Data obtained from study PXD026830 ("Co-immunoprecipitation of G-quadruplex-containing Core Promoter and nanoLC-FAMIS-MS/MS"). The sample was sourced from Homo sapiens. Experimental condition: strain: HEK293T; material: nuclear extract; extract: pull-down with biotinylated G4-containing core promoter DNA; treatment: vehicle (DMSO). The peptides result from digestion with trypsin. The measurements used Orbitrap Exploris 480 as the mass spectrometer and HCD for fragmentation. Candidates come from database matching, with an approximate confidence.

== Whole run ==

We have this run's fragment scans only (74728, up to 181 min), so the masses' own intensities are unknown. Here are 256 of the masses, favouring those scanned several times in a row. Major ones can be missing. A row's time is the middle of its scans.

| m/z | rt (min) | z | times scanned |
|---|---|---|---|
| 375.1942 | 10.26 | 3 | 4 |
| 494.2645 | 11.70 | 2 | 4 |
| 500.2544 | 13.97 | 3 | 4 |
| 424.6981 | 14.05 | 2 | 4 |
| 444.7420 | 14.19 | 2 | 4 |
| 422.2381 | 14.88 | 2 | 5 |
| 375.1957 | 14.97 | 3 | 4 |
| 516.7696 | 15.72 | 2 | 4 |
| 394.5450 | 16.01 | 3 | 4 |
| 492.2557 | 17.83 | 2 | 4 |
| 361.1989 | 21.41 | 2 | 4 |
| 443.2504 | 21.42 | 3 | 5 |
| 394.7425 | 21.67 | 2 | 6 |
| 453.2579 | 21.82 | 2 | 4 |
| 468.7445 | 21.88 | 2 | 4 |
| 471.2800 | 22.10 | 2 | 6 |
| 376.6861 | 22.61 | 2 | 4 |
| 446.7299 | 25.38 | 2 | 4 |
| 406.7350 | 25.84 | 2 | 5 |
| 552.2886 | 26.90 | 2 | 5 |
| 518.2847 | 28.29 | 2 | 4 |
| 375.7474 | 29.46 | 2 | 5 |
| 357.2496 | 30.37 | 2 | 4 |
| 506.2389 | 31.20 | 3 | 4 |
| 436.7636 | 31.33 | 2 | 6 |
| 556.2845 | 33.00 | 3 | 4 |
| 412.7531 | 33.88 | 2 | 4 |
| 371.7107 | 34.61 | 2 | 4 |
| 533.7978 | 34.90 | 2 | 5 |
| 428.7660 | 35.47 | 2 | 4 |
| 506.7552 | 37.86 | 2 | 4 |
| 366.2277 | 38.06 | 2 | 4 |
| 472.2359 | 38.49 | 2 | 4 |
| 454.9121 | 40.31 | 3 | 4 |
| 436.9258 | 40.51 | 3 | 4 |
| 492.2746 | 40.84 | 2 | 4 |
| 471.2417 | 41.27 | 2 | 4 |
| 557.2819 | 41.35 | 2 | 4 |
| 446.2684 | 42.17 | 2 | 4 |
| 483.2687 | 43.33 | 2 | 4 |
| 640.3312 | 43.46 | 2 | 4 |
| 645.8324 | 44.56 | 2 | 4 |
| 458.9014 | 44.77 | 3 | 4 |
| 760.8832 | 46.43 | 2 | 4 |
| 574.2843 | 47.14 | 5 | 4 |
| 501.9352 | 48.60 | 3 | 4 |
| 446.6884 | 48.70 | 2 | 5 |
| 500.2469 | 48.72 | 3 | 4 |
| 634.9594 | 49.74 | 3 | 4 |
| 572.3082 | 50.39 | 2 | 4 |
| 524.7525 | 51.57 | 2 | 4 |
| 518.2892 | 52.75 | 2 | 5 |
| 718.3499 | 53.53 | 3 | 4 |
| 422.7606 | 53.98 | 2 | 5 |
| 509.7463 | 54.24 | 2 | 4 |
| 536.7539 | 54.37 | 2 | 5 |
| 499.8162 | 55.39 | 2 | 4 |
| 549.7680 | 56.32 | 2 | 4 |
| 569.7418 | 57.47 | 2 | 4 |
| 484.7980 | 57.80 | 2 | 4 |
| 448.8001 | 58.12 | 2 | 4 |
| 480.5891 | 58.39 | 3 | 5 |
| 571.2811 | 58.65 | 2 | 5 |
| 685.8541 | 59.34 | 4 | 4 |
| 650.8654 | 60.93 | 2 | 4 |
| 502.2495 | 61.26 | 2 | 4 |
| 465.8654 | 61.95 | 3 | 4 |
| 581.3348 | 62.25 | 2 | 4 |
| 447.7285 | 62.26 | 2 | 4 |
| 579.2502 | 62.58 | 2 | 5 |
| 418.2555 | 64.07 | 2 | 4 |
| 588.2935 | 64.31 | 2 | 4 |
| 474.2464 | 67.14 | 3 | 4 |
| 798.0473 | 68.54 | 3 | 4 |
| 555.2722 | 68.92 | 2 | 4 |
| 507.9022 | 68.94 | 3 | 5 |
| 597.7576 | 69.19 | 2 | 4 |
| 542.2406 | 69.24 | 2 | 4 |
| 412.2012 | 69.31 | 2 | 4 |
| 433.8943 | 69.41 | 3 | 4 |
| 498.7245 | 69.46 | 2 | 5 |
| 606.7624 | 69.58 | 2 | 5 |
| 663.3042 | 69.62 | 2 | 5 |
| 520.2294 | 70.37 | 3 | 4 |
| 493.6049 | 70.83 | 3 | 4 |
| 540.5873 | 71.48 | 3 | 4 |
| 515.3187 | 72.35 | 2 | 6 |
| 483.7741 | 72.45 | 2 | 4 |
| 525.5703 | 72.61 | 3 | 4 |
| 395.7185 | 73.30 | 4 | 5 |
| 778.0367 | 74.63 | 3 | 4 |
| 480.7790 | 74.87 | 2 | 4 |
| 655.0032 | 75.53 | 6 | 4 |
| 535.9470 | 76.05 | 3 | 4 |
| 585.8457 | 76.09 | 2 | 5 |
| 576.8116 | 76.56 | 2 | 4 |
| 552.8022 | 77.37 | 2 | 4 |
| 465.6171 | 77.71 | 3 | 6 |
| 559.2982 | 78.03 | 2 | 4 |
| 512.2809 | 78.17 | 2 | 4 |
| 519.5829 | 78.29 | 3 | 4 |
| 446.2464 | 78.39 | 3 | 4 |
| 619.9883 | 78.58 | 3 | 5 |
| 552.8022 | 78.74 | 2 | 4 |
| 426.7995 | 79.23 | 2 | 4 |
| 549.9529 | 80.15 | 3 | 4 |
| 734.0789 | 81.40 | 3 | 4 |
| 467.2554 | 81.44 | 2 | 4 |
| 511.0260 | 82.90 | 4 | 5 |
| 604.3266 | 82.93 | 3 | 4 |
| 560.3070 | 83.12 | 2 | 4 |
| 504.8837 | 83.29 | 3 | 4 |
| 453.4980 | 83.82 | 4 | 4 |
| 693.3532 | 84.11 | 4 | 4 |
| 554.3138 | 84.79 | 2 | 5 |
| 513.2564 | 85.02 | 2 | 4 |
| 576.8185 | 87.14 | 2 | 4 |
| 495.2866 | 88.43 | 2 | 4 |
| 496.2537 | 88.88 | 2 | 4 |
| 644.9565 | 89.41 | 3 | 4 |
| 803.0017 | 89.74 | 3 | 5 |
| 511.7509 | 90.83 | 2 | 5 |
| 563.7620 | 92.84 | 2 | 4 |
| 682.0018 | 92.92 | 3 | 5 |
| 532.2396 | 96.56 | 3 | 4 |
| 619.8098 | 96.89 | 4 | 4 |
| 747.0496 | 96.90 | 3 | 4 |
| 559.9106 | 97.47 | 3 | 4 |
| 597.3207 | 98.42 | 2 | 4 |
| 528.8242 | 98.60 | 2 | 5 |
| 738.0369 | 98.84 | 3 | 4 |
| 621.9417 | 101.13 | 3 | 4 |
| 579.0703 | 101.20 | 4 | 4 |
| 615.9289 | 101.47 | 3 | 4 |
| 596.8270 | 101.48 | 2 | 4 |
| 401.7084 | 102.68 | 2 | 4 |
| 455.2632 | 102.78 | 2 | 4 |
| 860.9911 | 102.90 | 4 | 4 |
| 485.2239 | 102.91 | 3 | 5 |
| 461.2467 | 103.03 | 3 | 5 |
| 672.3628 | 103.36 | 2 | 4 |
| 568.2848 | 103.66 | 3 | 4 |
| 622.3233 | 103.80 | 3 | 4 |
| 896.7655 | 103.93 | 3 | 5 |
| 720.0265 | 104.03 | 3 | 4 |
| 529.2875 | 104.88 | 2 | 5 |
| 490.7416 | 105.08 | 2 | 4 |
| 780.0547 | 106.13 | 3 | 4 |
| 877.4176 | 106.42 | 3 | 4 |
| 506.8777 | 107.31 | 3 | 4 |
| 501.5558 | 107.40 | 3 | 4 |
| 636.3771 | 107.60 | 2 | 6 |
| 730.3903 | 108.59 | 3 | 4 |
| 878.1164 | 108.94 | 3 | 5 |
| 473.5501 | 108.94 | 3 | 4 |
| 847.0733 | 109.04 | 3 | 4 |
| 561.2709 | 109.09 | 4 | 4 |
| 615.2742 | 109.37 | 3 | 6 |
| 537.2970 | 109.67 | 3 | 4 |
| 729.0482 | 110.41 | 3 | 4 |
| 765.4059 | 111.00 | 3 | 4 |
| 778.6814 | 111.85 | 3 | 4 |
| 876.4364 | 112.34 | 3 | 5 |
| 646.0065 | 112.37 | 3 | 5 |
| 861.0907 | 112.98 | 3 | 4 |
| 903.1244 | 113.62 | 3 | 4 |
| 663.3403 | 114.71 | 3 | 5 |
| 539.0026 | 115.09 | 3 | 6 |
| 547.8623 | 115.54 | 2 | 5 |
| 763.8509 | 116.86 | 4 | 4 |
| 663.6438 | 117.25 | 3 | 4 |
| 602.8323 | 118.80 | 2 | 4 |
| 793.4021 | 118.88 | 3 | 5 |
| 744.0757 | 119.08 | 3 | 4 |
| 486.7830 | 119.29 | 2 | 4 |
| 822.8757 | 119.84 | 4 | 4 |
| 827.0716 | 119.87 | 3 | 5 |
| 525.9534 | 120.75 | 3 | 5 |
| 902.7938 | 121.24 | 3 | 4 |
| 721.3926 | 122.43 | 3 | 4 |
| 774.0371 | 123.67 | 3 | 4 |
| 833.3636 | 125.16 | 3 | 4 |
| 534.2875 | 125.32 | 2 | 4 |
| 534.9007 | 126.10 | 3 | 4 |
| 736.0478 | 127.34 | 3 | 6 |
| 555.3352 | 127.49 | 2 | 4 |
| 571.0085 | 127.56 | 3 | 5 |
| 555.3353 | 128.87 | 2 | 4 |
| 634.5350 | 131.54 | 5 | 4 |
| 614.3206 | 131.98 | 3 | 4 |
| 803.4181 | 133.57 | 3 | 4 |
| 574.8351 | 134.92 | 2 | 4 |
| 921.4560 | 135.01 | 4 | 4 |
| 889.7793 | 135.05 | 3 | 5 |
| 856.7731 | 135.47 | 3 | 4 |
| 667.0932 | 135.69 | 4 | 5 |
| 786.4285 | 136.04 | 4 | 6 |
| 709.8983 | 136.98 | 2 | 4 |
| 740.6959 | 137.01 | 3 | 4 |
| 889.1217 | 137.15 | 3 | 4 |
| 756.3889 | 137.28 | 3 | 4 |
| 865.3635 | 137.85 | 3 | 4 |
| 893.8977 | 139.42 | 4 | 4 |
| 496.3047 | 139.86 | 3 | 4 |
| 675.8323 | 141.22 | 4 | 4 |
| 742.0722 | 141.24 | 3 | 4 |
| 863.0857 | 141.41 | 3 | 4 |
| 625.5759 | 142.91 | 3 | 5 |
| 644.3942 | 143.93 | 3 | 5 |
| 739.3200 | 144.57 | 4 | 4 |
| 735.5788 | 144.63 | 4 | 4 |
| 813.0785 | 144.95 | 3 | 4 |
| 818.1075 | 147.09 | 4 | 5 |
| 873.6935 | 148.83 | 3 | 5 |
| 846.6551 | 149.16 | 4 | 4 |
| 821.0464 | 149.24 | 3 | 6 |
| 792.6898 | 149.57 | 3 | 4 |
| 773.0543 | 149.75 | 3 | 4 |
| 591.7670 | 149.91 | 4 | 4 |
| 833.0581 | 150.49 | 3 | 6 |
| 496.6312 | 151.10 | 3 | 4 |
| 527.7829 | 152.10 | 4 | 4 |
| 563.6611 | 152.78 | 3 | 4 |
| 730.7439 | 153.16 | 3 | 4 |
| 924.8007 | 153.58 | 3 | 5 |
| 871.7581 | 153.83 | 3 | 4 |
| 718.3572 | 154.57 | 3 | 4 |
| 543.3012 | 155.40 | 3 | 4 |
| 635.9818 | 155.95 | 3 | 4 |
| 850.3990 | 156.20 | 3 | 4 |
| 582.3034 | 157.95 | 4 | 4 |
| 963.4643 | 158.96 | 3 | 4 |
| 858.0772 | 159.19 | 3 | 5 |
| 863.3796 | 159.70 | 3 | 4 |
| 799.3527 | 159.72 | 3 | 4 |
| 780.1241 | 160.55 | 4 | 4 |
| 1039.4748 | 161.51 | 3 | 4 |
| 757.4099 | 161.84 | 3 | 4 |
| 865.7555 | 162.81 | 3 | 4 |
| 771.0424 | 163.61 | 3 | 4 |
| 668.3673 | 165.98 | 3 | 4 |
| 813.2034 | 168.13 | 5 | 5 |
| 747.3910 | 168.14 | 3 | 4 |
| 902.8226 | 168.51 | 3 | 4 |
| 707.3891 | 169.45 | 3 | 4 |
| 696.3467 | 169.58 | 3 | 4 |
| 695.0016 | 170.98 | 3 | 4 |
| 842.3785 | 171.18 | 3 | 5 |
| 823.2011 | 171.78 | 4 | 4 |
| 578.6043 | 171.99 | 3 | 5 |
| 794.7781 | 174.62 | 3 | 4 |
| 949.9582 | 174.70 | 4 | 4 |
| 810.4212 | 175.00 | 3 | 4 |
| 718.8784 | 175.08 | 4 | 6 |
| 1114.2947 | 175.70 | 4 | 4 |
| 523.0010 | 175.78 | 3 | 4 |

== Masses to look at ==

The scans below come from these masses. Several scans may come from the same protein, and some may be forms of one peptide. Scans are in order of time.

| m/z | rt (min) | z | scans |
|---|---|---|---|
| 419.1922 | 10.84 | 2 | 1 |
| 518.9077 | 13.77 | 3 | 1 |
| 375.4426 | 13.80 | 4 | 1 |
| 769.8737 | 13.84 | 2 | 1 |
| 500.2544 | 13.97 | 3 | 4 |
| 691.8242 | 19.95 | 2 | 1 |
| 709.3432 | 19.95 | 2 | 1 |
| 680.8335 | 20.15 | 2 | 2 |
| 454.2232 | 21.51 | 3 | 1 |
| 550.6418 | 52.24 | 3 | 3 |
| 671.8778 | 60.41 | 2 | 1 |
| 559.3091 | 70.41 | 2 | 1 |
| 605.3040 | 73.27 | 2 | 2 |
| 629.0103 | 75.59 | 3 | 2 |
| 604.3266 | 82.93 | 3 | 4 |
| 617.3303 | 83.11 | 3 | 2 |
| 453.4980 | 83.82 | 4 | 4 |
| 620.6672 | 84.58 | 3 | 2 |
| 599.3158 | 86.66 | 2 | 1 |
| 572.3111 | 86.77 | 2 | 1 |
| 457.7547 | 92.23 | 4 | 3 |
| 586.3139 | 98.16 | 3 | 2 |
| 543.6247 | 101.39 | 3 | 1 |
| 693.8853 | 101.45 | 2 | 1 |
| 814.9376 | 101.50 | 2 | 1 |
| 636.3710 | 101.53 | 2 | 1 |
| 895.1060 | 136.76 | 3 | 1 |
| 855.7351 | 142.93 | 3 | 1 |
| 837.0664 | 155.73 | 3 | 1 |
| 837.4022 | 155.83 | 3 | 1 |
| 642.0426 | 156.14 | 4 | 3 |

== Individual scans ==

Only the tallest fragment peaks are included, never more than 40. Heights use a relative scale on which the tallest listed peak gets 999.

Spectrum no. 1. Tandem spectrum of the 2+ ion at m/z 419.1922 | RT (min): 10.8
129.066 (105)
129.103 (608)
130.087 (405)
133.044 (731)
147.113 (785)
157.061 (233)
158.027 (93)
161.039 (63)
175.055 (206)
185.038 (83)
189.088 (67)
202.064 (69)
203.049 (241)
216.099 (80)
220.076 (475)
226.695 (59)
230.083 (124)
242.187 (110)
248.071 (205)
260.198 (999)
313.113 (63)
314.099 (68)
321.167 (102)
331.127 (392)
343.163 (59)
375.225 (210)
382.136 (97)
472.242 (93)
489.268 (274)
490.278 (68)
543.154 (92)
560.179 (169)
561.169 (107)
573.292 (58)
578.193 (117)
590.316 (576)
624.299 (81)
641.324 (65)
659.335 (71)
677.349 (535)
Peptide call: C(cam)STNDLK
Assignment confidence: confident, 99%
Also possible: -
Peak identities: 129.103 (y1-H2O), 130.087 (y1-NH3), 133.044 (a1), 147.113 (y1), 189.088 (int ST), 216.099 (int TN), 220.076 (a2), 242.187 (y2-H2O), 248.071 (b2), 260.198 (y2), 313.113 (int TND-H2O), 331.127 (int TND), 343.163 (int NDL), 375.225 (y3), 472.242 (y4-NH3), 489.268 (y4), 560.179 (b5-H2O), 573.292 (y5-NH3), 578.193 (b5), 590.316 (y5), 659.335 (y6-H2O), 677.349 (y6)

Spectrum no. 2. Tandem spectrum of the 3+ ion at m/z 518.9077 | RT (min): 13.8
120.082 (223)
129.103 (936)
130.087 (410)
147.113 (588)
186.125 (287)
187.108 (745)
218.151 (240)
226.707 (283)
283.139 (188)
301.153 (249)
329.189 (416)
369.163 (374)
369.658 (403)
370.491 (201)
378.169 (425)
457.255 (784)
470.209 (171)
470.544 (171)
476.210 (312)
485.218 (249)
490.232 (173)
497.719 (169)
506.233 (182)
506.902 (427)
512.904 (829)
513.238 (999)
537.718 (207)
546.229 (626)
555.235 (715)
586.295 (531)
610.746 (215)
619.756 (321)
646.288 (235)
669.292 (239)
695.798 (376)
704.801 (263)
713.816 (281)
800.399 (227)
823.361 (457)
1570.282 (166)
Peptide call: RKGDEVDGVDEVAK with a calcium ion in place of two protons (+37.947 Da); the site is not settled
Assignment confidence: probable, 90%
Also possible: -
Peak identities: 129.103 (y1-H2O), 130.087 (y1-NH3), 147.113 (y1), 186.125 (int KG), 218.151 (y2), 301.153 (int KGD), 369.163 (y7-H2O^2+), 369.658 (y7-NH3^2+), 378.169 (y7^2+), 457.255 (b4), 476.210 (y9-H2O^2+), 485.218 (y9^2+), 512.904 (prec-H2O^3+), 513.238 (prec-NH3^3+), 546.229 (b10-H2O^2+), 555.235 (b10^2+), 586.295 (b5), 610.746 (b11-H2O^2+), 619.756 (b11^2+), 669.292 (b12^2+), 695.798 (b13-H2O^2+), 704.801 (b13^2+), 800.399 (b7)

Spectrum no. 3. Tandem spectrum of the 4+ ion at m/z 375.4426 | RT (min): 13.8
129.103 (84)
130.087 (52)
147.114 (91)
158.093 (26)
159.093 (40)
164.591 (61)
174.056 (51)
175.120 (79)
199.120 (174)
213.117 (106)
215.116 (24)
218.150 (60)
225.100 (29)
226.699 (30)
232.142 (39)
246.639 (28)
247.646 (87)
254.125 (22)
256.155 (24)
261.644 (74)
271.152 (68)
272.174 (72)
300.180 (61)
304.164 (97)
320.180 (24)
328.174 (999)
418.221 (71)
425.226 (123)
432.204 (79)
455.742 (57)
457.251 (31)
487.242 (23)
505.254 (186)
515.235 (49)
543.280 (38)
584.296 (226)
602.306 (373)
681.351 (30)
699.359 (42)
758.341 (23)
Peptide call: RKGDEVDGVD(-h2o)EVAK
Assignment confidence: unlikely, 20%
Also possible: RKGDEVDGVDE(-h2o)VAK (unlikely, 15%)
Peak identities, assuming the first: 129.103 (y1-H2O), 130.087 (y1-NH3), 147.114 (y1), 218.150 (y2), 457.251 (b4), 543.280 (y5), 681.351 (y7-H2O), 699.359 (y7)

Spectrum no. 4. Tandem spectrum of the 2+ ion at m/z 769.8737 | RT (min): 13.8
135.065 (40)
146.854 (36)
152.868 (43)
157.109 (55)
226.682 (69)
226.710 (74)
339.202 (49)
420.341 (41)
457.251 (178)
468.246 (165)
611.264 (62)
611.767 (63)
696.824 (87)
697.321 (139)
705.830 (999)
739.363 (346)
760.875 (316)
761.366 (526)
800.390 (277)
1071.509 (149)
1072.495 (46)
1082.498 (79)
Peptide call: RKGDEVDGVDEVAK and a sodium ion in place of a proton (+21.982 Da), position not fixed by the fragments
Assignment confidence: possible, 40%
Also possible: -
Peak identities: 457.251 (b4), 468.246 (y4), 611.767 (b11^2+), 696.824 (b13^2+), 697.321 (b13^2+ isotope), 739.363 (y7), 760.875 (prec-H2O^2+), 761.366 (prec-NH3^2+), 800.390 (b7), 1071.509 (b10), 1082.498 (y10)

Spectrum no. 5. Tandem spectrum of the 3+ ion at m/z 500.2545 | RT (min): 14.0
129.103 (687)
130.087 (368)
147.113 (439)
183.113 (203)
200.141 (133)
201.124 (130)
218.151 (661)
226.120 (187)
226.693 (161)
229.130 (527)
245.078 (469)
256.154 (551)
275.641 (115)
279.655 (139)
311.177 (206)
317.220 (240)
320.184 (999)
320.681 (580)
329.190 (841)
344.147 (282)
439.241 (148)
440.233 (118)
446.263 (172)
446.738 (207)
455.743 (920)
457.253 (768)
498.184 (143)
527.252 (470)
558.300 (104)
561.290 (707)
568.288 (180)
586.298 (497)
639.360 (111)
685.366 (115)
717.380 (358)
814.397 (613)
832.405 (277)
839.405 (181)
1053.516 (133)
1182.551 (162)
Against scan 2, this peptide measures about 55.96 Da lighter. Shared peaks include scan 2's b4, b5, y1 and y2. Moved by the same mass, divided by the ion's charge: scan 2's b10^2+ to 527.252.
Peptide call: RKGDEVD(-h2o)GVDEVAK
Assignment confidence: probable, 90%
Also possible: -
Peak identities: 129.103 (y1-H2O), 130.087 (y1-NH3), 147.113 (y1), 200.141 (y2-H2O), 201.124 (y2-NH3), 218.151 (y2), 229.130 (b4^2+), 245.078 (int DE), 317.220 (y3), 344.147 (int DEV), 439.241 (b4-H2O), 446.263 (y4), 457.253 (b4), 527.252 (b10^2+), 558.300 (a5), 561.290 (y5), 568.288 (b5-H2O), 586.298 (b5), 685.366 (b6), 717.380 (y7), 814.397 (y8), 839.405 (b8), 1182.551 (b11)

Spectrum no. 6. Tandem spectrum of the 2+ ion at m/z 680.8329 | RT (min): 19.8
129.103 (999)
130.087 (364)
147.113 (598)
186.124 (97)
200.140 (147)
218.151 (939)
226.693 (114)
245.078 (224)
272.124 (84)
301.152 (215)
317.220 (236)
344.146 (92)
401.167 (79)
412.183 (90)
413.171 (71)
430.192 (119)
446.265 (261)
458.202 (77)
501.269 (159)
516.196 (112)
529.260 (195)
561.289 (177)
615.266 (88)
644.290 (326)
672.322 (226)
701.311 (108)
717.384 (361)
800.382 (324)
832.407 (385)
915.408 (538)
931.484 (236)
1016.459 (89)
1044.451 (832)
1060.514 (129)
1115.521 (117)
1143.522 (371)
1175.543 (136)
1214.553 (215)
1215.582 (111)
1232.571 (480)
Relative to scan 5, the neutral mass is about 138.09 Da lighter. The peaks in common include scan 5's y1, y2, y3, y4, y5 and y7. Moved by the same mass, divided by the ion's charge: that scan's b8 to 701.311 (b7 here), b10^2+ to 458.202 (b9^2+ here), b11 to 1044.451 (b10 here).
Peptide call: KGDEVDGVDEVAK
Assignment confidence: confident, 99%
Also possible: -
Peak identities: 129.103 (y1-H2O), 130.087 (y1-NH3), 147.113 (y1), 186.124 (b2), 200.140 (y2-H2O), 218.151 (y2), 245.078 (int DE), 272.124 (int VDG), 301.152 (b3), 317.220 (y3), 344.146 (int DEV), 401.167 (int GDEV), 412.183 (b4-H2O), 413.171 (b4-NH3), 430.192 (b4), 446.265 (y4), 458.202 (b9^2+), 501.269 (a5), 529.260 (b5), 561.289 (y5), 644.290 (b6), 672.322 (prec-NH3^2+), 701.311 (b7), 717.384 (y7), 800.382 (b8), 832.407 (y8), 915.408 (b9), 931.484 (y9), 1016.459 (a10), 1044.451 (b10), 1060.514 (y10), 1115.521 (a11), 1143.522 (b11), 1175.543 (y11), 1214.553 (b12), 1232.571 (y12)

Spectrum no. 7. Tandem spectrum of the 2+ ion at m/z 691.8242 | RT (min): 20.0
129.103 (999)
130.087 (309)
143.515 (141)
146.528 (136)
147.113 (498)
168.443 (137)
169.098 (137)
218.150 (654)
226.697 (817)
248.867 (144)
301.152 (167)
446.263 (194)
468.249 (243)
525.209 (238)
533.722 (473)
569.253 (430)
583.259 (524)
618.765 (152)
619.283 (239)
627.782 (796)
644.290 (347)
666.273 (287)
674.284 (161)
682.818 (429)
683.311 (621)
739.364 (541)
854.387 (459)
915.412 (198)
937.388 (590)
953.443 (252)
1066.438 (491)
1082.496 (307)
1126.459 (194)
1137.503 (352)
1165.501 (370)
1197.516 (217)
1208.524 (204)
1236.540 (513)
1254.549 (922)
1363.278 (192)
Against scan 6, this peptide measures about 21.98 Da heavier. The peaks in common include scan 6's b3, b6, y1, y2 and y4. Shifted by that mass: that scan's b9 to 937.388, b10 to 1066.438, b11 to 1165.501, b12 to 1236.540, y7 to 739.364.
Peptide call: KGDEVDGVDEVAK, carrying a sodium ion in place of a proton (+21.982 Da) at an undetermined site
Assignment confidence: probable, 90%
Also possible: -
Peak identities: 129.103 (y1-H2O), 130.087 (y1-NH3), 147.113 (y1), 169.098 (b2-NH3), 218.150 (y2), 301.152 (b3), 446.263 (y4), 525.209 (b10-NH3^2+), 533.722 (b10^2+), 618.765 (b12^2+), 627.782 (y12^2+), 644.290 (b6), 682.818 (prec-H2O^2+), 683.311 (prec-NH3^2+), 739.364 (y7), 854.387 (y8), 937.388 (b9), 953.443 (y9), 1066.438 (b10), 1082.496 (y10), 1137.503 (a11), 1165.501 (b11), 1197.516 (y11), 1236.540 (b12), 1254.549 (y12)

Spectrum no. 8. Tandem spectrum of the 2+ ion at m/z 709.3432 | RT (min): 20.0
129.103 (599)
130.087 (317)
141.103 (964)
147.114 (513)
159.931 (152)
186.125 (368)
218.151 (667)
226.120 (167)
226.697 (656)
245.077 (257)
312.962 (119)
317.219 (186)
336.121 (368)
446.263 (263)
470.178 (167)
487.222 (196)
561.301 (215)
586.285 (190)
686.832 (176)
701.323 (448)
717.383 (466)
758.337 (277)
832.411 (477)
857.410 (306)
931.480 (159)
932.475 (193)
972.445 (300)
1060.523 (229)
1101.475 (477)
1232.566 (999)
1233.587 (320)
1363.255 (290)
Peptide call: (cam)-KGDEVDGVDEVAK
Assignment confidence: possible, 45%
Also possible: K(cam)GDEVDGVDEVAK (unlikely, 25%)
Peak identities, assuming the first: 129.103 (y1-H2O), 130.087 (y1-NH3), 147.114 (y1), 186.125 (b1), 218.151 (y2), 226.120 (b2-NH3), 245.077 (int DE), 317.219 (y3), 446.263 (y4), 487.222 (b4), 586.285 (b5), 701.323 (b6), 717.383 (y7), 758.337 (b7), 832.411 (y8), 857.410 (b8), 931.480 (y9), 972.445 (b9), 1060.523 (y10), 1101.475 (b10), 1232.566 (y12)

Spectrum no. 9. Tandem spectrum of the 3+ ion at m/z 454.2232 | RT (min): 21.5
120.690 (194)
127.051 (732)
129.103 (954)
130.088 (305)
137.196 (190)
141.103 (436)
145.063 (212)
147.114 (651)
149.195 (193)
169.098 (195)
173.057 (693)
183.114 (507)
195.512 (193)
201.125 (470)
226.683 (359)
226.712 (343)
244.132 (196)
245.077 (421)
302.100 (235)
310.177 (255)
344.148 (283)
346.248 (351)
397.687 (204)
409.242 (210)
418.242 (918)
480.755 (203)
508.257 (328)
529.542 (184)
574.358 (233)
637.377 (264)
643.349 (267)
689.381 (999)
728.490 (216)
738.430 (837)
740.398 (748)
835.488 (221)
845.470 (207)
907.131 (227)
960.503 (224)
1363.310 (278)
Peptide call: GDEVDGVDEVAKK
Assignment confidence: confident, 99%
Also possible: -
Peak identities: 129.103 (y1-H2O), 130.088 (y1-NH3), 145.063 (a2), 147.114 (y1), 173.057 (b2), 302.100 (b3), 344.148 (int DEV), 346.248 (y3), 480.755 (y9^2+), 574.358 (y5), 689.381 (y6), 845.470 (y8), 960.503 (y9)

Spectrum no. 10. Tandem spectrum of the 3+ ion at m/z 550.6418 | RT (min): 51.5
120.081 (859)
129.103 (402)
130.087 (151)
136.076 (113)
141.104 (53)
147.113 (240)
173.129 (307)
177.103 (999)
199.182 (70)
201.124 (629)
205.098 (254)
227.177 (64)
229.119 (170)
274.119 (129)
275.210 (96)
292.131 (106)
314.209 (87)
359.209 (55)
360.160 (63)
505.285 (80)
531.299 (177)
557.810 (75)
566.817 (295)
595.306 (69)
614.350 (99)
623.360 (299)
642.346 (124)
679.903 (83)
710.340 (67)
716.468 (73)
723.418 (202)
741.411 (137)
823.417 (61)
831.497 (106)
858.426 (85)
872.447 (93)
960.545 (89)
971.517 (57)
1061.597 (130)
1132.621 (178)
Peptide call: GFSLLATEDKEALKK
Assignment confidence: confident, 99%
Also possible: -
Peak identities: 120.081 (imm F), 129.103 (y1-H2O), 130.087 (y1-NH3), 147.113 (y1), 173.129 (int SL-CO), 177.103 (a2), 199.182 (int LL-CO), 201.124 (int SL), 205.098 (b2), 227.177 (int LL), 274.119 (b3-H2O), 275.210 (y2), 292.131 (b3), 314.209 (int SLL), 531.299 (y9^2+), 557.810 (y10-H2O^2+), 566.817 (y10^2+), 614.350 (y11-H2O^2+), 623.360 (y11^2+), 679.903 (y12^2+), 716.468 (y6), 723.418 (y13^2+), 831.497 (y7), 960.545 (y8), 1061.597 (y9), 1132.621 (y10)

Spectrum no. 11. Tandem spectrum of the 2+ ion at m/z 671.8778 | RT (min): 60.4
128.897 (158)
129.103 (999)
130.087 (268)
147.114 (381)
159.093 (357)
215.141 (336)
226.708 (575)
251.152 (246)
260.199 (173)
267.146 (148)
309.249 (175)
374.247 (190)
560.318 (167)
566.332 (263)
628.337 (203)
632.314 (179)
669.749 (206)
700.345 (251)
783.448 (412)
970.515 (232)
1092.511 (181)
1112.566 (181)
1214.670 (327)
Peptide call: KAQNDLIWNIK
Assignment confidence: confident, 99%
Also possible: -
Peak identities: 129.103 (y1-H2O), 130.087 (y1-NH3), 147.114 (y1), 159.093 (imm W), 260.199 (y2), 374.247 (y3), 560.318 (y4), 783.448 (b7), 1214.670 (y10)

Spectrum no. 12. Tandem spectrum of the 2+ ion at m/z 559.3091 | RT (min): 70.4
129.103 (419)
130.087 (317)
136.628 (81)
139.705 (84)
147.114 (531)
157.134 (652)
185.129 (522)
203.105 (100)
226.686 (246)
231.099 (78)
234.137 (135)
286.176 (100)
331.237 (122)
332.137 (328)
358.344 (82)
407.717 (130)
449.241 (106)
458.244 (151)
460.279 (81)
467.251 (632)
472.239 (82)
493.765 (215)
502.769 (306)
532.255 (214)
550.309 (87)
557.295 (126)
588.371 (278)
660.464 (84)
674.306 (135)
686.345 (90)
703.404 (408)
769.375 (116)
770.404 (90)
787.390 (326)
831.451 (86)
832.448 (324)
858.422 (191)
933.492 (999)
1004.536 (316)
Peptide call: LATEDKEALK
Assignment confidence: confident, 99%
Also possible: -
Peak identities: 129.103 (y1-H2O), 130.087 (y1-NH3), 147.114 (y1), 157.134 (a2), 185.129 (b2), 203.105 (int TE-CO), 231.099 (int TE), 286.176 (b3), 331.237 (y3), 407.717 (y7-H2O^2+), 458.244 (y8-H2O^2+), 460.279 (y4), 467.251 (y8^2+), 493.765 (y9-H2O^2+), 502.769 (y9^2+), 550.309 (prec-H2O^2+), 588.371 (y5), 703.404 (y6), 769.375 (b7-H2O), 787.390 (b7), 832.448 (y7), 858.422 (b8), 933.492 (y8), 1004.536 (y9)

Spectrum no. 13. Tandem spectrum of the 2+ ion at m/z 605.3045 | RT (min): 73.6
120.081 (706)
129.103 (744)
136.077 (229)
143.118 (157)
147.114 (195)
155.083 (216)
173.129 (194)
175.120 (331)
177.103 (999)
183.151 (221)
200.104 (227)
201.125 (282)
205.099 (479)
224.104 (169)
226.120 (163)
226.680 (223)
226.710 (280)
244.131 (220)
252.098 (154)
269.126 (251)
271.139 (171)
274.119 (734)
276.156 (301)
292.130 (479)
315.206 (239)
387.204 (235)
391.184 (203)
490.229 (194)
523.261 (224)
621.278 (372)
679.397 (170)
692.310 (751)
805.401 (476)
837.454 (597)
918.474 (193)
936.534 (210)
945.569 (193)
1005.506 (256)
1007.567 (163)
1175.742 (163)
Against scan 10, the neutral mass is about 440.31 Da lighter. The peaks in common include that scan's b2 and b3. Shifted by that mass: that scan's y6 to 276.156 (y2 here), y7 to 391.184 (y3 here), y9 to 621.278 (y5 here), y10 to 692.310 (y6 here).
Peptide call: GFSLLATEDKE
Assignment confidence: confident, 99%
Also possible: -
Peak identities: 120.081 (imm F), 173.129 (int SL-CO), 177.103 (a2), 201.125 (int SL), 205.099 (b2), 244.131 (int DK), 274.119 (b3-H2O), 276.156 (y2), 292.130 (b3), 387.204 (b4-H2O), 391.184 (y3), 523.261 (b10-NH3^2+), 621.278 (y5), 692.310 (y6), 805.401 (y7), 918.474 (y8), 1005.506 (y9)

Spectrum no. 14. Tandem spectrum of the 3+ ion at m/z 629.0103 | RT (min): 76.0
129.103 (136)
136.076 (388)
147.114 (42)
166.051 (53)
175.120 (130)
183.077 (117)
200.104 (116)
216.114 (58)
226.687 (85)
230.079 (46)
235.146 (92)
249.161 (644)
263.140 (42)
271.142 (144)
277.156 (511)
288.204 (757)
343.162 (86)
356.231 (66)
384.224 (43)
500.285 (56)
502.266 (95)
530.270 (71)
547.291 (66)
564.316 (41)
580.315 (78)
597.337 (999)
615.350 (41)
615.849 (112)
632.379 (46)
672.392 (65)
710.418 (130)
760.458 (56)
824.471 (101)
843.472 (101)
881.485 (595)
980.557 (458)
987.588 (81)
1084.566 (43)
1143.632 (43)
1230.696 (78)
Peptide call: none found

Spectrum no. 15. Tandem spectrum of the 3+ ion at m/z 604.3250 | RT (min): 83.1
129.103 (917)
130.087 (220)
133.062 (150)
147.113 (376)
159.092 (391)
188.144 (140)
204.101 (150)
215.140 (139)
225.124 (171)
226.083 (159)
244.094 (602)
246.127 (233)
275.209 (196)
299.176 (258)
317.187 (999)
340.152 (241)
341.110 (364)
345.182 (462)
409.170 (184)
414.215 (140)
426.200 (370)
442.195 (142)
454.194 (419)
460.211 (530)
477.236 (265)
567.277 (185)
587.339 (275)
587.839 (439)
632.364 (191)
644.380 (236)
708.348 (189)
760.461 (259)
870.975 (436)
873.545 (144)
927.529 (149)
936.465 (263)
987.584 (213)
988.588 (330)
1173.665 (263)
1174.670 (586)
Peptide call: AQN(-nh3)DLIWNIKDELKK
Assignment confidence: unlikely, 25%
Also possible: AQ(-nh3)NDLIWNIKDELKK (unlikely, 15%)
Peak identities, assuming the first: 129.103 (y1-H2O), 130.087 (y1-NH3), 147.113 (y1), 159.092 (imm W), 275.209 (y2), 341.110 (int QN(-nh3)D), 414.215 (int IWN), 454.194 (int QN(-nh3)DL), 587.339 (y9^2+), 632.364 (y5), 760.461 (y6), 873.545 (y7), 987.584 (y8), 1173.665 (y9)

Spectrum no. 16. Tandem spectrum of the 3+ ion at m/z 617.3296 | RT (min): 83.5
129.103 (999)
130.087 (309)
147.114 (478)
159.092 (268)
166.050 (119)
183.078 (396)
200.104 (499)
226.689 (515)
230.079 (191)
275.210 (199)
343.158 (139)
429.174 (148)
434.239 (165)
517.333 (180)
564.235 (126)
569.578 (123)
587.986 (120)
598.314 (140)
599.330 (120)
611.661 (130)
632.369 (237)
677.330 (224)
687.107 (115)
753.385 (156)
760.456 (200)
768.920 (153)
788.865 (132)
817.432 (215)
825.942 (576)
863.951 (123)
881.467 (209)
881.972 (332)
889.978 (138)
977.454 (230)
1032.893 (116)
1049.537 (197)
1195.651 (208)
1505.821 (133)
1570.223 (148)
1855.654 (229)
Peptide call: AQNDLIWNIKDELKK with a sodium ion in place of a proton (+21.982 Da) (unlocalised)
Assignment confidence: probable, 90%
Also possible: -
Peak identities: 129.103 (y1-H2O), 130.087 (y1-NH3), 147.114 (y1), 159.092 (imm W), 183.078 (b2-NH3), 200.104 (b2), 275.210 (y2), 517.333 (y4), 564.235 (b5), 611.661 (prec-NH3^3+), 632.369 (y5), 677.330 (b6), 760.456 (y6), 768.920 (y12^2+), 817.432 (y13-NH3^2+), 825.942 (y13^2+), 881.467 (y14-NH3^2+), 881.972 (y14-NH3^2+ isotope), 889.978 (y14^2+), 977.454 (b8)

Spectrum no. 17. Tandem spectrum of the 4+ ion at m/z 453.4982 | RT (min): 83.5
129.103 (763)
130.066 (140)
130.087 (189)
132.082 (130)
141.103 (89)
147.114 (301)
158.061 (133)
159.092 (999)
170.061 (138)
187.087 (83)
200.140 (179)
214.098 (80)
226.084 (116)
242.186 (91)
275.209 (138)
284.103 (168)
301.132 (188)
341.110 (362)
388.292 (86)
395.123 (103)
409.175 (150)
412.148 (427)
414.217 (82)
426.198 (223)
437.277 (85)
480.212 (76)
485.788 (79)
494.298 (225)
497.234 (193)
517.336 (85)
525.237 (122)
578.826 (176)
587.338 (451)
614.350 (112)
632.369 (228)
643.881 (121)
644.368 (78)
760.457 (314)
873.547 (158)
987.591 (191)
Peptide call: AQN(-nh3)DLIWNIKDELKK
Assignment confidence: possible, 45%
Also possible: AQ(-nh3)NDLIWNIKDELKK (unlikely, 25%)
Peak identities, assuming the first: 129.103 (y1-H2O), 130.087 (y1-NH3), 147.114 (y1), 159.092 (imm W), 226.084 (int QN(-nh3)), 242.186 (int IK), 275.209 (y2), 301.132 (int WN), 341.110 (int QN(-nh3)D), 388.292 (y3), 395.123 (b4-NH3), 412.148 (b4), 414.217 (int IWN), 437.277 (y7^2+), 485.788 (y8-NH3^2+), 494.298 (y8^2+), 517.336 (y4), 525.237 (b5), 578.826 (y9-NH3^2+), 587.338 (y9^2+), 614.350 (y5-H2O), 632.369 (y5), 643.881 (y10^2+), 760.457 (y6), 873.547 (y7), 987.591 (y8)

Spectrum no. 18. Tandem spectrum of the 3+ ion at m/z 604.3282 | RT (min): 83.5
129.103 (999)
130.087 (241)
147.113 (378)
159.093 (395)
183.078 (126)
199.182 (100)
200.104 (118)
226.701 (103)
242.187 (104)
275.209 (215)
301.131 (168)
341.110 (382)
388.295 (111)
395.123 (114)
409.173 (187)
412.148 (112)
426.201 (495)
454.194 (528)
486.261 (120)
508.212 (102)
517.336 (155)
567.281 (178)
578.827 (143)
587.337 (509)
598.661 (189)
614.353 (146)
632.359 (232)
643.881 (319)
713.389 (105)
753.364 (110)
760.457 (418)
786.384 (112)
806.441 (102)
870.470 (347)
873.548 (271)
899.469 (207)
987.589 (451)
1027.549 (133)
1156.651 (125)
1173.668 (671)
Against scan 16, this peptide measures about 39.00 Da lighter. The peaks in common include that scan's b2, y1, y2, y4, y5 and y6. Shifted by that mass, divided by the ion's charge: scan 16's y13^2+ to 806.441, y14^2+ to 870.470.
Peptide call: AQN(-nh3)DLIWNIKDELKK
Assignment confidence: likely, 70%
Also possible: -
Peak identities: 129.103 (y1-H2O), 130.087 (y1-NH3), 147.113 (y1), 159.093 (imm W), 183.078 (b2-NH3), 200.104 (b2), 242.187 (int IK), 275.209 (y2), 301.131 (int WN), 341.110 (int QN(-nh3)D), 388.295 (y3), 395.123 (b4-NH3), 412.148 (b4), 454.194 (int QN(-nh3)DL), 486.261 (int IKDE), 517.336 (y4), 578.827 (y9-NH3^2+), 587.337 (y9^2+), 598.661 (prec-NH3^3+), 614.353 (y5-H2O), 632.359 (y5), 643.881 (y10^2+), 760.457 (y6), 806.441 (y13^2+), 870.470 (y14^2+), 873.548 (y7), 987.589 (y8), 1156.651 (y9-NH3), 1173.668 (y9)

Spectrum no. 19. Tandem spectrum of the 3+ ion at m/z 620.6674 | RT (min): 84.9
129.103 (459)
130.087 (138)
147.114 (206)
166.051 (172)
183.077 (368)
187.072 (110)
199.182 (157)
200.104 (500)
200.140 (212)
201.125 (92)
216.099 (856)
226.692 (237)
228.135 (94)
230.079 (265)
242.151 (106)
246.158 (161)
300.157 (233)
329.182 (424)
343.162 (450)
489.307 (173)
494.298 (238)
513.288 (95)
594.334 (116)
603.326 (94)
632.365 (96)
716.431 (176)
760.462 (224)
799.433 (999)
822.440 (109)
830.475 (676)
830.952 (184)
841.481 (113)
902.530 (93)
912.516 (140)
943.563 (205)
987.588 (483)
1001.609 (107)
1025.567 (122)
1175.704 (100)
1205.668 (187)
Peptide call: AQNDLIW(diox)NIKDELKK
Assignment confidence: possible, 40%
Also possible: -
Peak identities: 129.103 (y1-H2O), 130.087 (y1-NH3), 147.114 (y1), 183.077 (b2-NH3), 200.104 (b2), 343.162 (int NDL), 494.298 (y8^2+), 594.334 (y9-H2O^2+), 632.365 (y5), 760.462 (y6), 822.440 (y13-NH3^2+), 830.952 (y13^2+), 987.588 (y8), 1205.668 (y9)

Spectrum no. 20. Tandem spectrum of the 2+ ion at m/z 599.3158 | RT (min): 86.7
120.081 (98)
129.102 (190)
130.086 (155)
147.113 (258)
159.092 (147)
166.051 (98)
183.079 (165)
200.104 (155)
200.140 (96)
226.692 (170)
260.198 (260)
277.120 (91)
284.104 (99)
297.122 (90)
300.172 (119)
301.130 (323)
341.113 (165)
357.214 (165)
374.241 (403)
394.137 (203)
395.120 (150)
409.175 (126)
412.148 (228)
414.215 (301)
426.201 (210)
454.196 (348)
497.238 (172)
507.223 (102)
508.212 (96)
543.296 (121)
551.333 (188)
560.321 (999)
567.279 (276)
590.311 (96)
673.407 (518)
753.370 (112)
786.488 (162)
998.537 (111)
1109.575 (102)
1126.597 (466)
Relative to scan 11, the neutral mass is about 145.12 Da lighter. The peaks in common include that scan's y1, y2, y3 and y4.
Peptide call: AQN(-nh3)DLIWNIK
Assignment confidence: possible, 60%
Also possible: AQ(-nh3)NDLIWNIK (unlikely, 15%)
Peak identities, assuming the first: 129.102 (y1-H2O), 130.086 (y1-NH3), 147.113 (y1), 159.092 (imm W), 183.079 (b2-NH3), 200.104 (b2), 260.198 (y2), 297.122 (b3), 300.172 (int IW), 301.130 (int WN), 341.113 (int QN(-nh3)D), 357.214 (y3-NH3), 374.241 (y3), 394.137 (b4-H2O), 395.120 (b4-NH3), 412.148 (b4), 414.215 (int IWN), 454.196 (int QN(-nh3)DL), 507.223 (b5-H2O), 543.296 (y4-NH3), 560.321 (y4), 590.311 (prec-H2O^2+), 673.407 (y5), 786.488 (y6), 998.537 (y8), 1109.575 (y9-NH3), 1126.597 (y9)

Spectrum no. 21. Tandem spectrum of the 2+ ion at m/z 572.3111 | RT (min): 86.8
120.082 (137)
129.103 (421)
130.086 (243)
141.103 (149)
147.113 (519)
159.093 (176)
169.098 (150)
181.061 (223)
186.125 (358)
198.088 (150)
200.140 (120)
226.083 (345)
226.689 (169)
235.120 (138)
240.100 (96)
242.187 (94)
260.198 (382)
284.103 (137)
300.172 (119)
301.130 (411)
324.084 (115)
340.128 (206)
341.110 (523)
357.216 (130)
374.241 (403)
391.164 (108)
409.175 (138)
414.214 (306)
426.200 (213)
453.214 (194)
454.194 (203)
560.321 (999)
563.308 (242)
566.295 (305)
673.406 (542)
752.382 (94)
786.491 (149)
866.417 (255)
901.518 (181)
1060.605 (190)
Relative to scan 11, the neutral mass is about 199.13 Da lighter. Shared peaks include that scan's y1, y2, y3 and y4.
Peptide call: QNDLIWNIK
Assignment confidence: confident, 99%
Also possible: -
Peak identities: 129.103 (y1-H2O), 130.086 (y1-NH3), 147.113 (y1), 159.093 (imm W), 226.083 (b2-NH3), 242.187 (y2-H2O), 260.198 (y2), 300.172 (int IW), 301.130 (int WN), 340.128 (b3-H2O), 341.110 (b3-NH3), 357.216 (y3-NH3), 374.241 (y3), 414.214 (int IWN), 453.214 (b4-H2O), 454.194 (b4-NH3), 560.321 (y4), 563.308 (prec-H2O^2+), 566.295 (b5-H2O), 673.406 (y5), 752.382 (b6-H2O), 786.491 (y6), 866.417 (b7-H2O), 901.518 (y7)

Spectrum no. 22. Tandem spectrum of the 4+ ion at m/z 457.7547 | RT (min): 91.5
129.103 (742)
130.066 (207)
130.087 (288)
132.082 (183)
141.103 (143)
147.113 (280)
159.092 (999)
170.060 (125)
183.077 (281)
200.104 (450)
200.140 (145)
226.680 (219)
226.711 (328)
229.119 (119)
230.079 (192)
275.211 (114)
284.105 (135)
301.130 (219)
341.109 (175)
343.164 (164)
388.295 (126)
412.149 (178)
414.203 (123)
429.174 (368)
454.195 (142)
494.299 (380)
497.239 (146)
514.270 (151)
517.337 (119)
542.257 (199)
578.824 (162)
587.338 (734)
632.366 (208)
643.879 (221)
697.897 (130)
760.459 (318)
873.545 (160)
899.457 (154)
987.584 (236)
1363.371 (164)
Relative to scan 16, this peptide measures about 21.98 Da lighter. The peaks in common include scan 16's b2, y1, y2, y4, y5 and y6. Shifted by that mass: that scan's b5 to 542.257.
Peptide call: AQNDLIWNIKDELKK
Assignment confidence: confident, 99%
Also possible: -
Peak identities: 129.103 (y1-H2O), 130.087 (y1-NH3), 147.113 (y1), 159.092 (imm W), 183.077 (b2-NH3), 200.104 (b2), 229.119 (int DL), 230.079 (int ND), 275.211 (y2), 301.130 (int WN), 343.164 (int NDL), 388.295 (y3), 412.149 (b4-NH3), 429.174 (b4), 494.299 (y8^2+), 517.337 (y4), 542.257 (b5), 578.824 (y9-NH3^2+), 587.338 (y9^2+), 632.366 (y5), 643.879 (y10^2+), 760.459 (y6), 873.545 (y7), 987.584 (y8)

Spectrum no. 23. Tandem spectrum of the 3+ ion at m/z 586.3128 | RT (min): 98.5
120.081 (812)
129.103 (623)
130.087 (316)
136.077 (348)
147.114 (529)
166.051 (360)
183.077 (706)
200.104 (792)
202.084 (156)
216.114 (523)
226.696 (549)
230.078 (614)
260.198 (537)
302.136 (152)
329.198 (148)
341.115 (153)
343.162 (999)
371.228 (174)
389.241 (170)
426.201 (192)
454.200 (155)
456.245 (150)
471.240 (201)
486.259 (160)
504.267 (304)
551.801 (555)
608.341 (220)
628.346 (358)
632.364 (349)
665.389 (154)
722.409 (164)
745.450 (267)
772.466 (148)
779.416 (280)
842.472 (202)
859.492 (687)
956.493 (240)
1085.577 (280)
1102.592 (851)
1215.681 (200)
Peptide call: no confident match

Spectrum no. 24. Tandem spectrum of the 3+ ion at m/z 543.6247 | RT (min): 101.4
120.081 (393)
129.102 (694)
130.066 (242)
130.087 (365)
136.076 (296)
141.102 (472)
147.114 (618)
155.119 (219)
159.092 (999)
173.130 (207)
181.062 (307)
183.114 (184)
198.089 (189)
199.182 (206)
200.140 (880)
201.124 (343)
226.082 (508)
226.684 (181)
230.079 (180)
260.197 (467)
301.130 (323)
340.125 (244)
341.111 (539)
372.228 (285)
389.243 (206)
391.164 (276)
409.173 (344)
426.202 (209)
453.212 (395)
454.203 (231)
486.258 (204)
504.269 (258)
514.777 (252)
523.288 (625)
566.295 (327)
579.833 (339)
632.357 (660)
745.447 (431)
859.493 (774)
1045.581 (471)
Relative to scan 21, the neutral mass is about 485.24 Da heavier. Shared peaks include scan 21's y1 and y2. Moved by the same mass: that scan's y3 to 859.493 (y7 here), y4 to 1045.581 (y8 here).
Peptide call: QNDLIWNIKDELK
Assignment confidence: confident, 99%
Also possible: -
Peak identities: 129.102 (y1-H2O), 130.087 (y1-NH3), 147.114 (y1), 159.092 (imm W), 226.082 (b2-NH3), 230.079 (int ND), 260.197 (y2), 301.130 (int WN), 340.125 (b3-H2O), 341.111 (b3-NH3), 389.243 (y3), 453.212 (b4-H2O), 454.203 (b4-NH3), 486.258 (y4-H2O), 504.269 (y4), 514.777 (y8-NH3^2+), 523.288 (y8^2+), 566.295 (b5-H2O), 579.833 (y9^2+), 632.357 (y5), 745.447 (y6), 859.493 (y7), 1045.581 (y8)

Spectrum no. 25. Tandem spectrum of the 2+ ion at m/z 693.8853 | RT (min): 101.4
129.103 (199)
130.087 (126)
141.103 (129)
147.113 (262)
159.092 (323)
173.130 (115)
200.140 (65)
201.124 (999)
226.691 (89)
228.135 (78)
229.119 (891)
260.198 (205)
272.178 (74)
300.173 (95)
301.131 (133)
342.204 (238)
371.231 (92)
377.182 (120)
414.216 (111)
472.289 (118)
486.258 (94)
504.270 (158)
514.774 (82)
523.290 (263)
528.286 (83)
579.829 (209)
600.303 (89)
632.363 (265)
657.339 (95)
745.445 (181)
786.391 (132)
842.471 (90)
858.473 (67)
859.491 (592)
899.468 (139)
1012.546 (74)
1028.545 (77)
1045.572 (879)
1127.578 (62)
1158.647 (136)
Against scan 24, this peptide measures about 242.10 Da lighter. Shared peaks include scan 24's y2, y4, y5, y6, y7, y8, y8^2+ and y9^2+.
Peptide call: DLIWNIKDELK
Assignment confidence: confident, 99%
Also possible: -
Peak identities: 129.103 (y1-H2O), 130.087 (y1-NH3), 147.113 (y1), 159.092 (imm W), 200.140 (int NI-CO), 201.124 (a2), 228.135 (int NI), 229.119 (b2), 260.198 (y2), 272.178 (int IW-CO), 300.173 (int IW), 301.131 (int WN), 342.204 (b3), 371.231 (y3-H2O), 414.216 (int IWN), 486.258 (y4-H2O), 504.270 (y4), 514.774 (y8-NH3^2+), 523.290 (y8^2+), 528.286 (b4), 579.829 (y9^2+), 632.363 (y5), 745.445 (y6), 842.471 (y7-NH3), 859.491 (y7), 1028.545 (y8-NH3), 1045.572 (y8), 1127.578 (b9), 1158.647 (y9)

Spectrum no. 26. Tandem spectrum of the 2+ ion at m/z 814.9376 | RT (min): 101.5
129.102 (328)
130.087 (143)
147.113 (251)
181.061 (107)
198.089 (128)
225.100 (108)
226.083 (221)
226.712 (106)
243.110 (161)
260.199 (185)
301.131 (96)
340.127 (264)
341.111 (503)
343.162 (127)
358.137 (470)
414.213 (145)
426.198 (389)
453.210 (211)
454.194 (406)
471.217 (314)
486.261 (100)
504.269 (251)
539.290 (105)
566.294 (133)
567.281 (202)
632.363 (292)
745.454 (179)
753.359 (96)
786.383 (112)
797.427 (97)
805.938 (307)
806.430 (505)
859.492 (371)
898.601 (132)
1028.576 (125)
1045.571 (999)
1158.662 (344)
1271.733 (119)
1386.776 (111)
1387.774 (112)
The same neutral mass as scan 24, at another charge and at about the same time. The peaks in common include that scan's y1, y2, y4, y5, y6, y7 and y8.
Peptide call: QNDLIWNIKDELK
Assignment confidence: confident, 99%
Also possible: -
Peak identities: 129.102 (y1-H2O), 130.087 (y1-NH3), 147.113 (y1), 225.100 (b2-H2O), 226.083 (b2-NH3), 243.110 (b2), 260.199 (y2), 301.131 (int WN), 340.127 (b3-H2O), 341.111 (b3-NH3), 343.162 (int NDL), 358.137 (b3), 414.213 (int IWN), 453.210 (b4-H2O), 454.194 (b4-NH3), 471.217 (b4), 486.261 (y4-H2O), 504.269 (y4), 566.294 (b5-H2O), 567.281 (b5-NH3), 632.363 (y5), 745.454 (y6), 753.359 (b6-NH3), 805.938 (prec-H2O^2+), 806.430 (prec-NH3^2+), 859.492 (y7), 1045.571 (y8), 1158.662 (y9), 1271.733 (y10), 1386.776 (y11), 1387.774 (y11 isotope)

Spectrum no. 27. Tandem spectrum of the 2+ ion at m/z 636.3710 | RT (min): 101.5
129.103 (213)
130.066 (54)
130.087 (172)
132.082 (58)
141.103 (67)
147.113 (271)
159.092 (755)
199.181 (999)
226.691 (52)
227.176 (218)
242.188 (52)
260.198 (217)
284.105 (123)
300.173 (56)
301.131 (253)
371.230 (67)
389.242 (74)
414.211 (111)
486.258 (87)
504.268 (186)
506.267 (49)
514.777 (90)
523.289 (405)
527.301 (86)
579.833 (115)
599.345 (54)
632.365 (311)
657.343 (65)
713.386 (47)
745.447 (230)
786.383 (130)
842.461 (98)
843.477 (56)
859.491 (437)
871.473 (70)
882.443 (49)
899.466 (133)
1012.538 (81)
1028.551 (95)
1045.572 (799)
Compared with scan 25, the neutral mass is about 115.03 Da lighter. The peaks in common include that scan's y2, y4, y5, y6, y7, y8, y8^2+ and y9^2+. Moved by the same mass: scan 25's b3 to 227.176 (b2 here).
Peptide call: LIWNIKDELK
Assignment confidence: confident, 99%
Also possible: -
Peak identities: 129.103 (y1-H2O), 130.087 (y1-NH3), 147.113 (y1), 159.092 (imm W), 199.181 (a2), 227.176 (b2), 242.188 (y2-H2O), 260.198 (y2), 300.173 (int IW), 301.131 (int WN), 371.230 (y3-H2O), 389.242 (y3), 486.258 (y4-H2O), 504.268 (y4), 514.777 (y8-NH3^2+), 523.289 (y8^2+), 527.301 (b4), 579.833 (y9^2+), 632.365 (y5), 745.447 (y6), 842.461 (y7-NH3), 859.491 (y7), 1028.551 (y8-NH3), 1045.572 (y8)

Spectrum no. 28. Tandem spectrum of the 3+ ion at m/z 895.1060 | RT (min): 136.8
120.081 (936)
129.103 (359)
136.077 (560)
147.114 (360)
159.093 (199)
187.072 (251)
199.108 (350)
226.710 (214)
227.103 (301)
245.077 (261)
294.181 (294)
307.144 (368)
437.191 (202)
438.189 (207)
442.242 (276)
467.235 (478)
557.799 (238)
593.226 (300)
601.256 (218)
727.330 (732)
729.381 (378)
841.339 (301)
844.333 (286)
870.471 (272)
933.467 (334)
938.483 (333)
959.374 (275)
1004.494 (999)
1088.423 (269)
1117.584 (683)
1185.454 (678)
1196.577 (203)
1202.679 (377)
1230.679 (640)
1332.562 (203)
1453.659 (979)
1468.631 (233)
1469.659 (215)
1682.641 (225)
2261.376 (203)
Peptide call: RVADGMVFGALLPC(cam)EEC(cam)SGQLVFK
Assignment confidence: probable, 90%
Also possible: -
Peak identities: 120.081 (imm F), 129.103 (y1-H2O), 147.114 (y1), 187.072 (int AD), 294.181 (y2), 307.144 (b6-NH3^2+), 442.242 (b4), 467.235 (b9^2+), 727.330 (y12^2+), 729.381 (b7), 933.467 (b9), 938.483 (y8), 1004.494 (b10), 1117.584 (b11), 1196.577 (y10), 1202.679 (a12), 1230.679 (b12), 1453.659 (y12)

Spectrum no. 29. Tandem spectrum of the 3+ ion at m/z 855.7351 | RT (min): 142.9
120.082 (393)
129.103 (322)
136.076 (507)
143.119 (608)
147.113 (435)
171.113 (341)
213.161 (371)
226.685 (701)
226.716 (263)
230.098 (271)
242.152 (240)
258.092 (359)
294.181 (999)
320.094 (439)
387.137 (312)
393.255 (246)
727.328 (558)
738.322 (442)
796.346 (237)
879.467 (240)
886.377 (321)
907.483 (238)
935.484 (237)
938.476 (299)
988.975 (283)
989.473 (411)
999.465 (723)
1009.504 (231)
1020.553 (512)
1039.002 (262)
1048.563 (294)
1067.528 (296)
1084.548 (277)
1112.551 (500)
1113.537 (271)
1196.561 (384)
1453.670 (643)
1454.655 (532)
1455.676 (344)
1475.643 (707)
Peptide call: VADGM(ox)VFGALLPC(cam)EEC(cam)SGQLVFK and a sodium ion in place of a proton (+21.982 Da), position not fixed by the fragments
Assignment confidence: possible, 40%
Also possible: -
Peak identities: 120.082 (imm F), 129.103 (y1-H2O), 143.119 (a2), 147.113 (y1), 171.113 (b2), 213.161 (int LV), 230.098 (int PC(cam)-CO), 242.152 (int QL), 258.092 (int PC(cam)), 294.181 (y2), 387.137 (int PC(cam)E), 393.255 (y3), 727.328 (y12^2+), 886.377 (b9), 938.476 (y8), 999.465 (b10), 1067.528 (y9), 1084.548 (a11), 1112.551 (b11), 1196.561 (y10), 1453.670 (y12)

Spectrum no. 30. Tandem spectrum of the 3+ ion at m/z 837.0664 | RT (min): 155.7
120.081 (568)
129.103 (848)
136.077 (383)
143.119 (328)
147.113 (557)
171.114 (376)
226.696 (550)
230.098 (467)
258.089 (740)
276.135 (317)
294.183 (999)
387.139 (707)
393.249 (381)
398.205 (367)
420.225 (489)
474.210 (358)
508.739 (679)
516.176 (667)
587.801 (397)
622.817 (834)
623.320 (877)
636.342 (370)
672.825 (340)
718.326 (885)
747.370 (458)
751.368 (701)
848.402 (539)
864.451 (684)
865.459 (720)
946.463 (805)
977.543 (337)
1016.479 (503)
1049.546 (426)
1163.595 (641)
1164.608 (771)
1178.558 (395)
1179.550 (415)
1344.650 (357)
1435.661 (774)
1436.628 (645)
Peptide call: VADGMVFGALLPC(cam)EEC(cam)S(-h2o)GQLVFK
Assignment confidence: unlikely, 20%
Also possible: VADGMVFGALLPC(cam)E(-h2o)EC(cam)SGQLVFK (unlikely, 10%); VADGMVFGALLPC(cam)EE(-h2o)C(cam)SGQLVFK (unlikely, 10%)
Peak identities, assuming the first: 120.081 (imm F), 129.103 (y1-H2O), 143.119 (a2), 147.113 (y1), 171.114 (b2), 276.135 (int FGA), 294.183 (y2), 387.139 (int PC(cam)E), 393.249 (y3), 474.210 (b5), 516.176 (int PC(cam)EE), 718.326 (y12^2+), 848.402 (b9), 1178.558 (y10)

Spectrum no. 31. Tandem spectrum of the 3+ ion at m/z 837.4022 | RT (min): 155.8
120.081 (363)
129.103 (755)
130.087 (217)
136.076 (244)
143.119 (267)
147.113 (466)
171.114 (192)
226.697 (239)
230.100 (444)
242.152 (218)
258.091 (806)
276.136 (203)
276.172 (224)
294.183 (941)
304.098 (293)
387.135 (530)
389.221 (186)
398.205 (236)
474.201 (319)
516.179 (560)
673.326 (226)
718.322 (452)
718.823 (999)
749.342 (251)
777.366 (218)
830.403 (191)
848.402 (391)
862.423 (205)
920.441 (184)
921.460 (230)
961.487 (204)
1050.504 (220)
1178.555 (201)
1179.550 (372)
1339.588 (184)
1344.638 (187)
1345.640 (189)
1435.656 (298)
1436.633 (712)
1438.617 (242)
Peptide call: VADGMVFGALLPC(cam)EEC(cam)SGQ(-nh3)LVFK
Assignment confidence: unlikely, 35%
Also possible: -
Peak identities: 120.081 (imm F), 129.103 (y1-H2O), 130.087 (y1-NH3), 143.119 (a2), 147.113 (y1), 171.114 (b2), 230.100 (int PC(cam)-CO), 242.152 (int GAL), 258.091 (int PC(cam)), 276.136 (int FGA), 276.172 (y2-H2O), 294.183 (y2), 304.098 (int DGM), 387.135 (int PC(cam)E), 389.221 (int FGAL), 474.201 (b5), 516.179 (int PC(cam)EE), 718.823 (y12^2+), 777.366 (b8), 830.403 (b9-H2O), 848.402 (b9), 921.460 (y8), 961.487 (b10), 1050.504 (y9), 1179.550 (y10), 1339.588 (y11), 1436.633 (y12)

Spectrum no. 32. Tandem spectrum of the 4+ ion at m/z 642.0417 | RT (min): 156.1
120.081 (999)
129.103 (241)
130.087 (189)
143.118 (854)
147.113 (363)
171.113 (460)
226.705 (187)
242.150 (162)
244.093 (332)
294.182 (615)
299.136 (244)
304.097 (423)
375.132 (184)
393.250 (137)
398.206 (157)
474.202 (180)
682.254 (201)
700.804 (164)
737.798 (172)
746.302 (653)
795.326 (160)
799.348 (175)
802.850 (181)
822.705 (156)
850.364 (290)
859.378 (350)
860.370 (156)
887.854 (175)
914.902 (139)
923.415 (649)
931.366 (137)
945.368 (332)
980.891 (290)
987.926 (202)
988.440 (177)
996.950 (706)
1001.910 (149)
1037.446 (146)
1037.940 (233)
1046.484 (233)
Peptide call: VADGMVFGALLPC(cam)EEC(cam)SGQLVFK, carrying a calcium ion in place of two protons (+37.947 Da) at an undetermined site
Assignment confidence: possible, 40%
Also possible: -
Peak identities: 120.081 (imm F), 129.103 (y1-H2O), 130.087 (y1-NH3), 143.118 (a2), 147.113 (y1), 171.113 (b2), 242.150 (int QL), 244.093 (int ADG), 294.182 (y2), 304.097 (int DGM), 375.132 (int ADGM), 393.250 (y3), 474.202 (b5), 746.302 (y12^2+), 802.850 (y13^2+), 914.902 (y16-NH3^2+), 923.415 (y16^2+), 988.440 (y17-NH3^2+), 996.950 (y17^2+), 1046.484 (y18^2+)

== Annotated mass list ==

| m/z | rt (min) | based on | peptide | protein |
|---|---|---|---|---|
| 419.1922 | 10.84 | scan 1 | C(cam)STNDLK | PARP1 |
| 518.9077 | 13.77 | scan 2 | RKGDEVDGVDEVAK with a calcium ion in place of two protons (+37.947 Da); the site is not settled | PARP1 |
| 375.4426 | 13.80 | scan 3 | RKGDEVDGVD(-h2o)EVAK (only a guess) | PARP1, if the peptide is right |
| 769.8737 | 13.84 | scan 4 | RKGDEVDGVDEVAK with a sodium ion in place of a proton (+21.982 Da) (unlocalised) (only a guess) | PARP1, if the peptide is right |
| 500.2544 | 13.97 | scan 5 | RKGDEVD(-h2o)GVDEVAK | PARP1 |
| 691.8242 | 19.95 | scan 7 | KGDEVDGVDEVAK with a sodium ion in place of a proton (+21.982 Da) (unlocalised) | PARP1 |
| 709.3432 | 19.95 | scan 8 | (cam)-KGDEVDGVDEVAK (only a guess) | PARP1, if the peptide is right |
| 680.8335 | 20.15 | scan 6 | KGDEVDGVDEVAK | PARP1 |
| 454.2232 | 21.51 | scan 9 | GDEVDGVDEVAKK | PARP1 |
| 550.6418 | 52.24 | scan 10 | GFSLLATEDKEALKK | PARP1 |
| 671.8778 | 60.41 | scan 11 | KAQNDLIWNIK | PARP1 |
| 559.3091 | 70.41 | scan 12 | LATEDKEALK | PARP1 |
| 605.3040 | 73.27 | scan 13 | GFSLLATEDKE | PARP1 |
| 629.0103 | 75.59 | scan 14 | unknown | - |
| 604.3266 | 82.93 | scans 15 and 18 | AQN(-nh3)DLIWNIKDELKK (uncertain) | PARP1, if the peptide is right |
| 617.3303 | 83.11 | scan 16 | AQNDLIWNIKDELKK and a sodium ion in place of a proton (+21.982 Da), position not fixed by the fragments | PARP1 |
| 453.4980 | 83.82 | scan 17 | AQN(-nh3)DLIWNIKDELKK (only a guess) | PARP1, if the peptide is right |
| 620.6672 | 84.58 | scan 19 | AQNDLIW(diox)NIKDELKK (only a guess) | PARP1, if the peptide is right |
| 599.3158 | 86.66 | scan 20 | AQN(-nh3)DLIWNIK (uncertain) | PARP1, if the peptide is right |
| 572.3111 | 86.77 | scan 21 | QNDLIWNIK | PARP1 |
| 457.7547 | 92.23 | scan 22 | AQNDLIWNIKDELKK | PARP1 |
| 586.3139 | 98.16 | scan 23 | unknown | - |
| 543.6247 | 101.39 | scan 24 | QNDLIWNIKDELK | PARP1 |
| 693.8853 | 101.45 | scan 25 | DLIWNIKDELK | PARP1 |
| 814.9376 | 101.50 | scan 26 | QNDLIWNIKDELK | PARP1 |
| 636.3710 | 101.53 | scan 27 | LIWNIKDELK | PARP1 |
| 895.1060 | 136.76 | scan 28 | RVADGMVFGALLPC(cam)EEC(cam)SGQLVFK | PARP1 |
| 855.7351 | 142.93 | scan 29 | VADGM(ox)VFGALLPC(cam)EEC(cam)SGQLVFK with a sodium ion in place of a proton (+21.982 Da); the site is not settled (only a guess) | PARP1, if the peptide is right |
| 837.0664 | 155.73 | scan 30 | VADGMVFGALLPC(cam)EEC(cam)S(-h2o)GQLVFK (only a guess) | PARP1, if the peptide is right |
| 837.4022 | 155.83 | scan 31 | VADGMVFGALLPC(cam)EEC(cam)SGQ(-nh3)LVFK (only a guess) | PARP1, if the peptide is right |
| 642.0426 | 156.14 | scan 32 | VADGMVFGALLPC(cam)EEC(cam)SGQLVFK with a calcium ion in place of two protons (+37.947 Da) (unlocalised) (only a guess) | PARP1, if the peptide is right |

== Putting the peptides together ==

- Scans 1, 2, 5, 6, 7, 9, 10, 11, 12, 13, 16, 21, 22, 24, 25, 26, 27 and 28: 14 peptides of Poly [ADP-ribose] polymerase 1 (PARP1, P09874). These scans cover residues 183-197, 208-222, 239-254, 256-262 and 282-305 of its 1014 residues. Scans 3, 4, 8, 15, 17, 18, 19, 20, 29, 30, 31 and 32 may belong here too.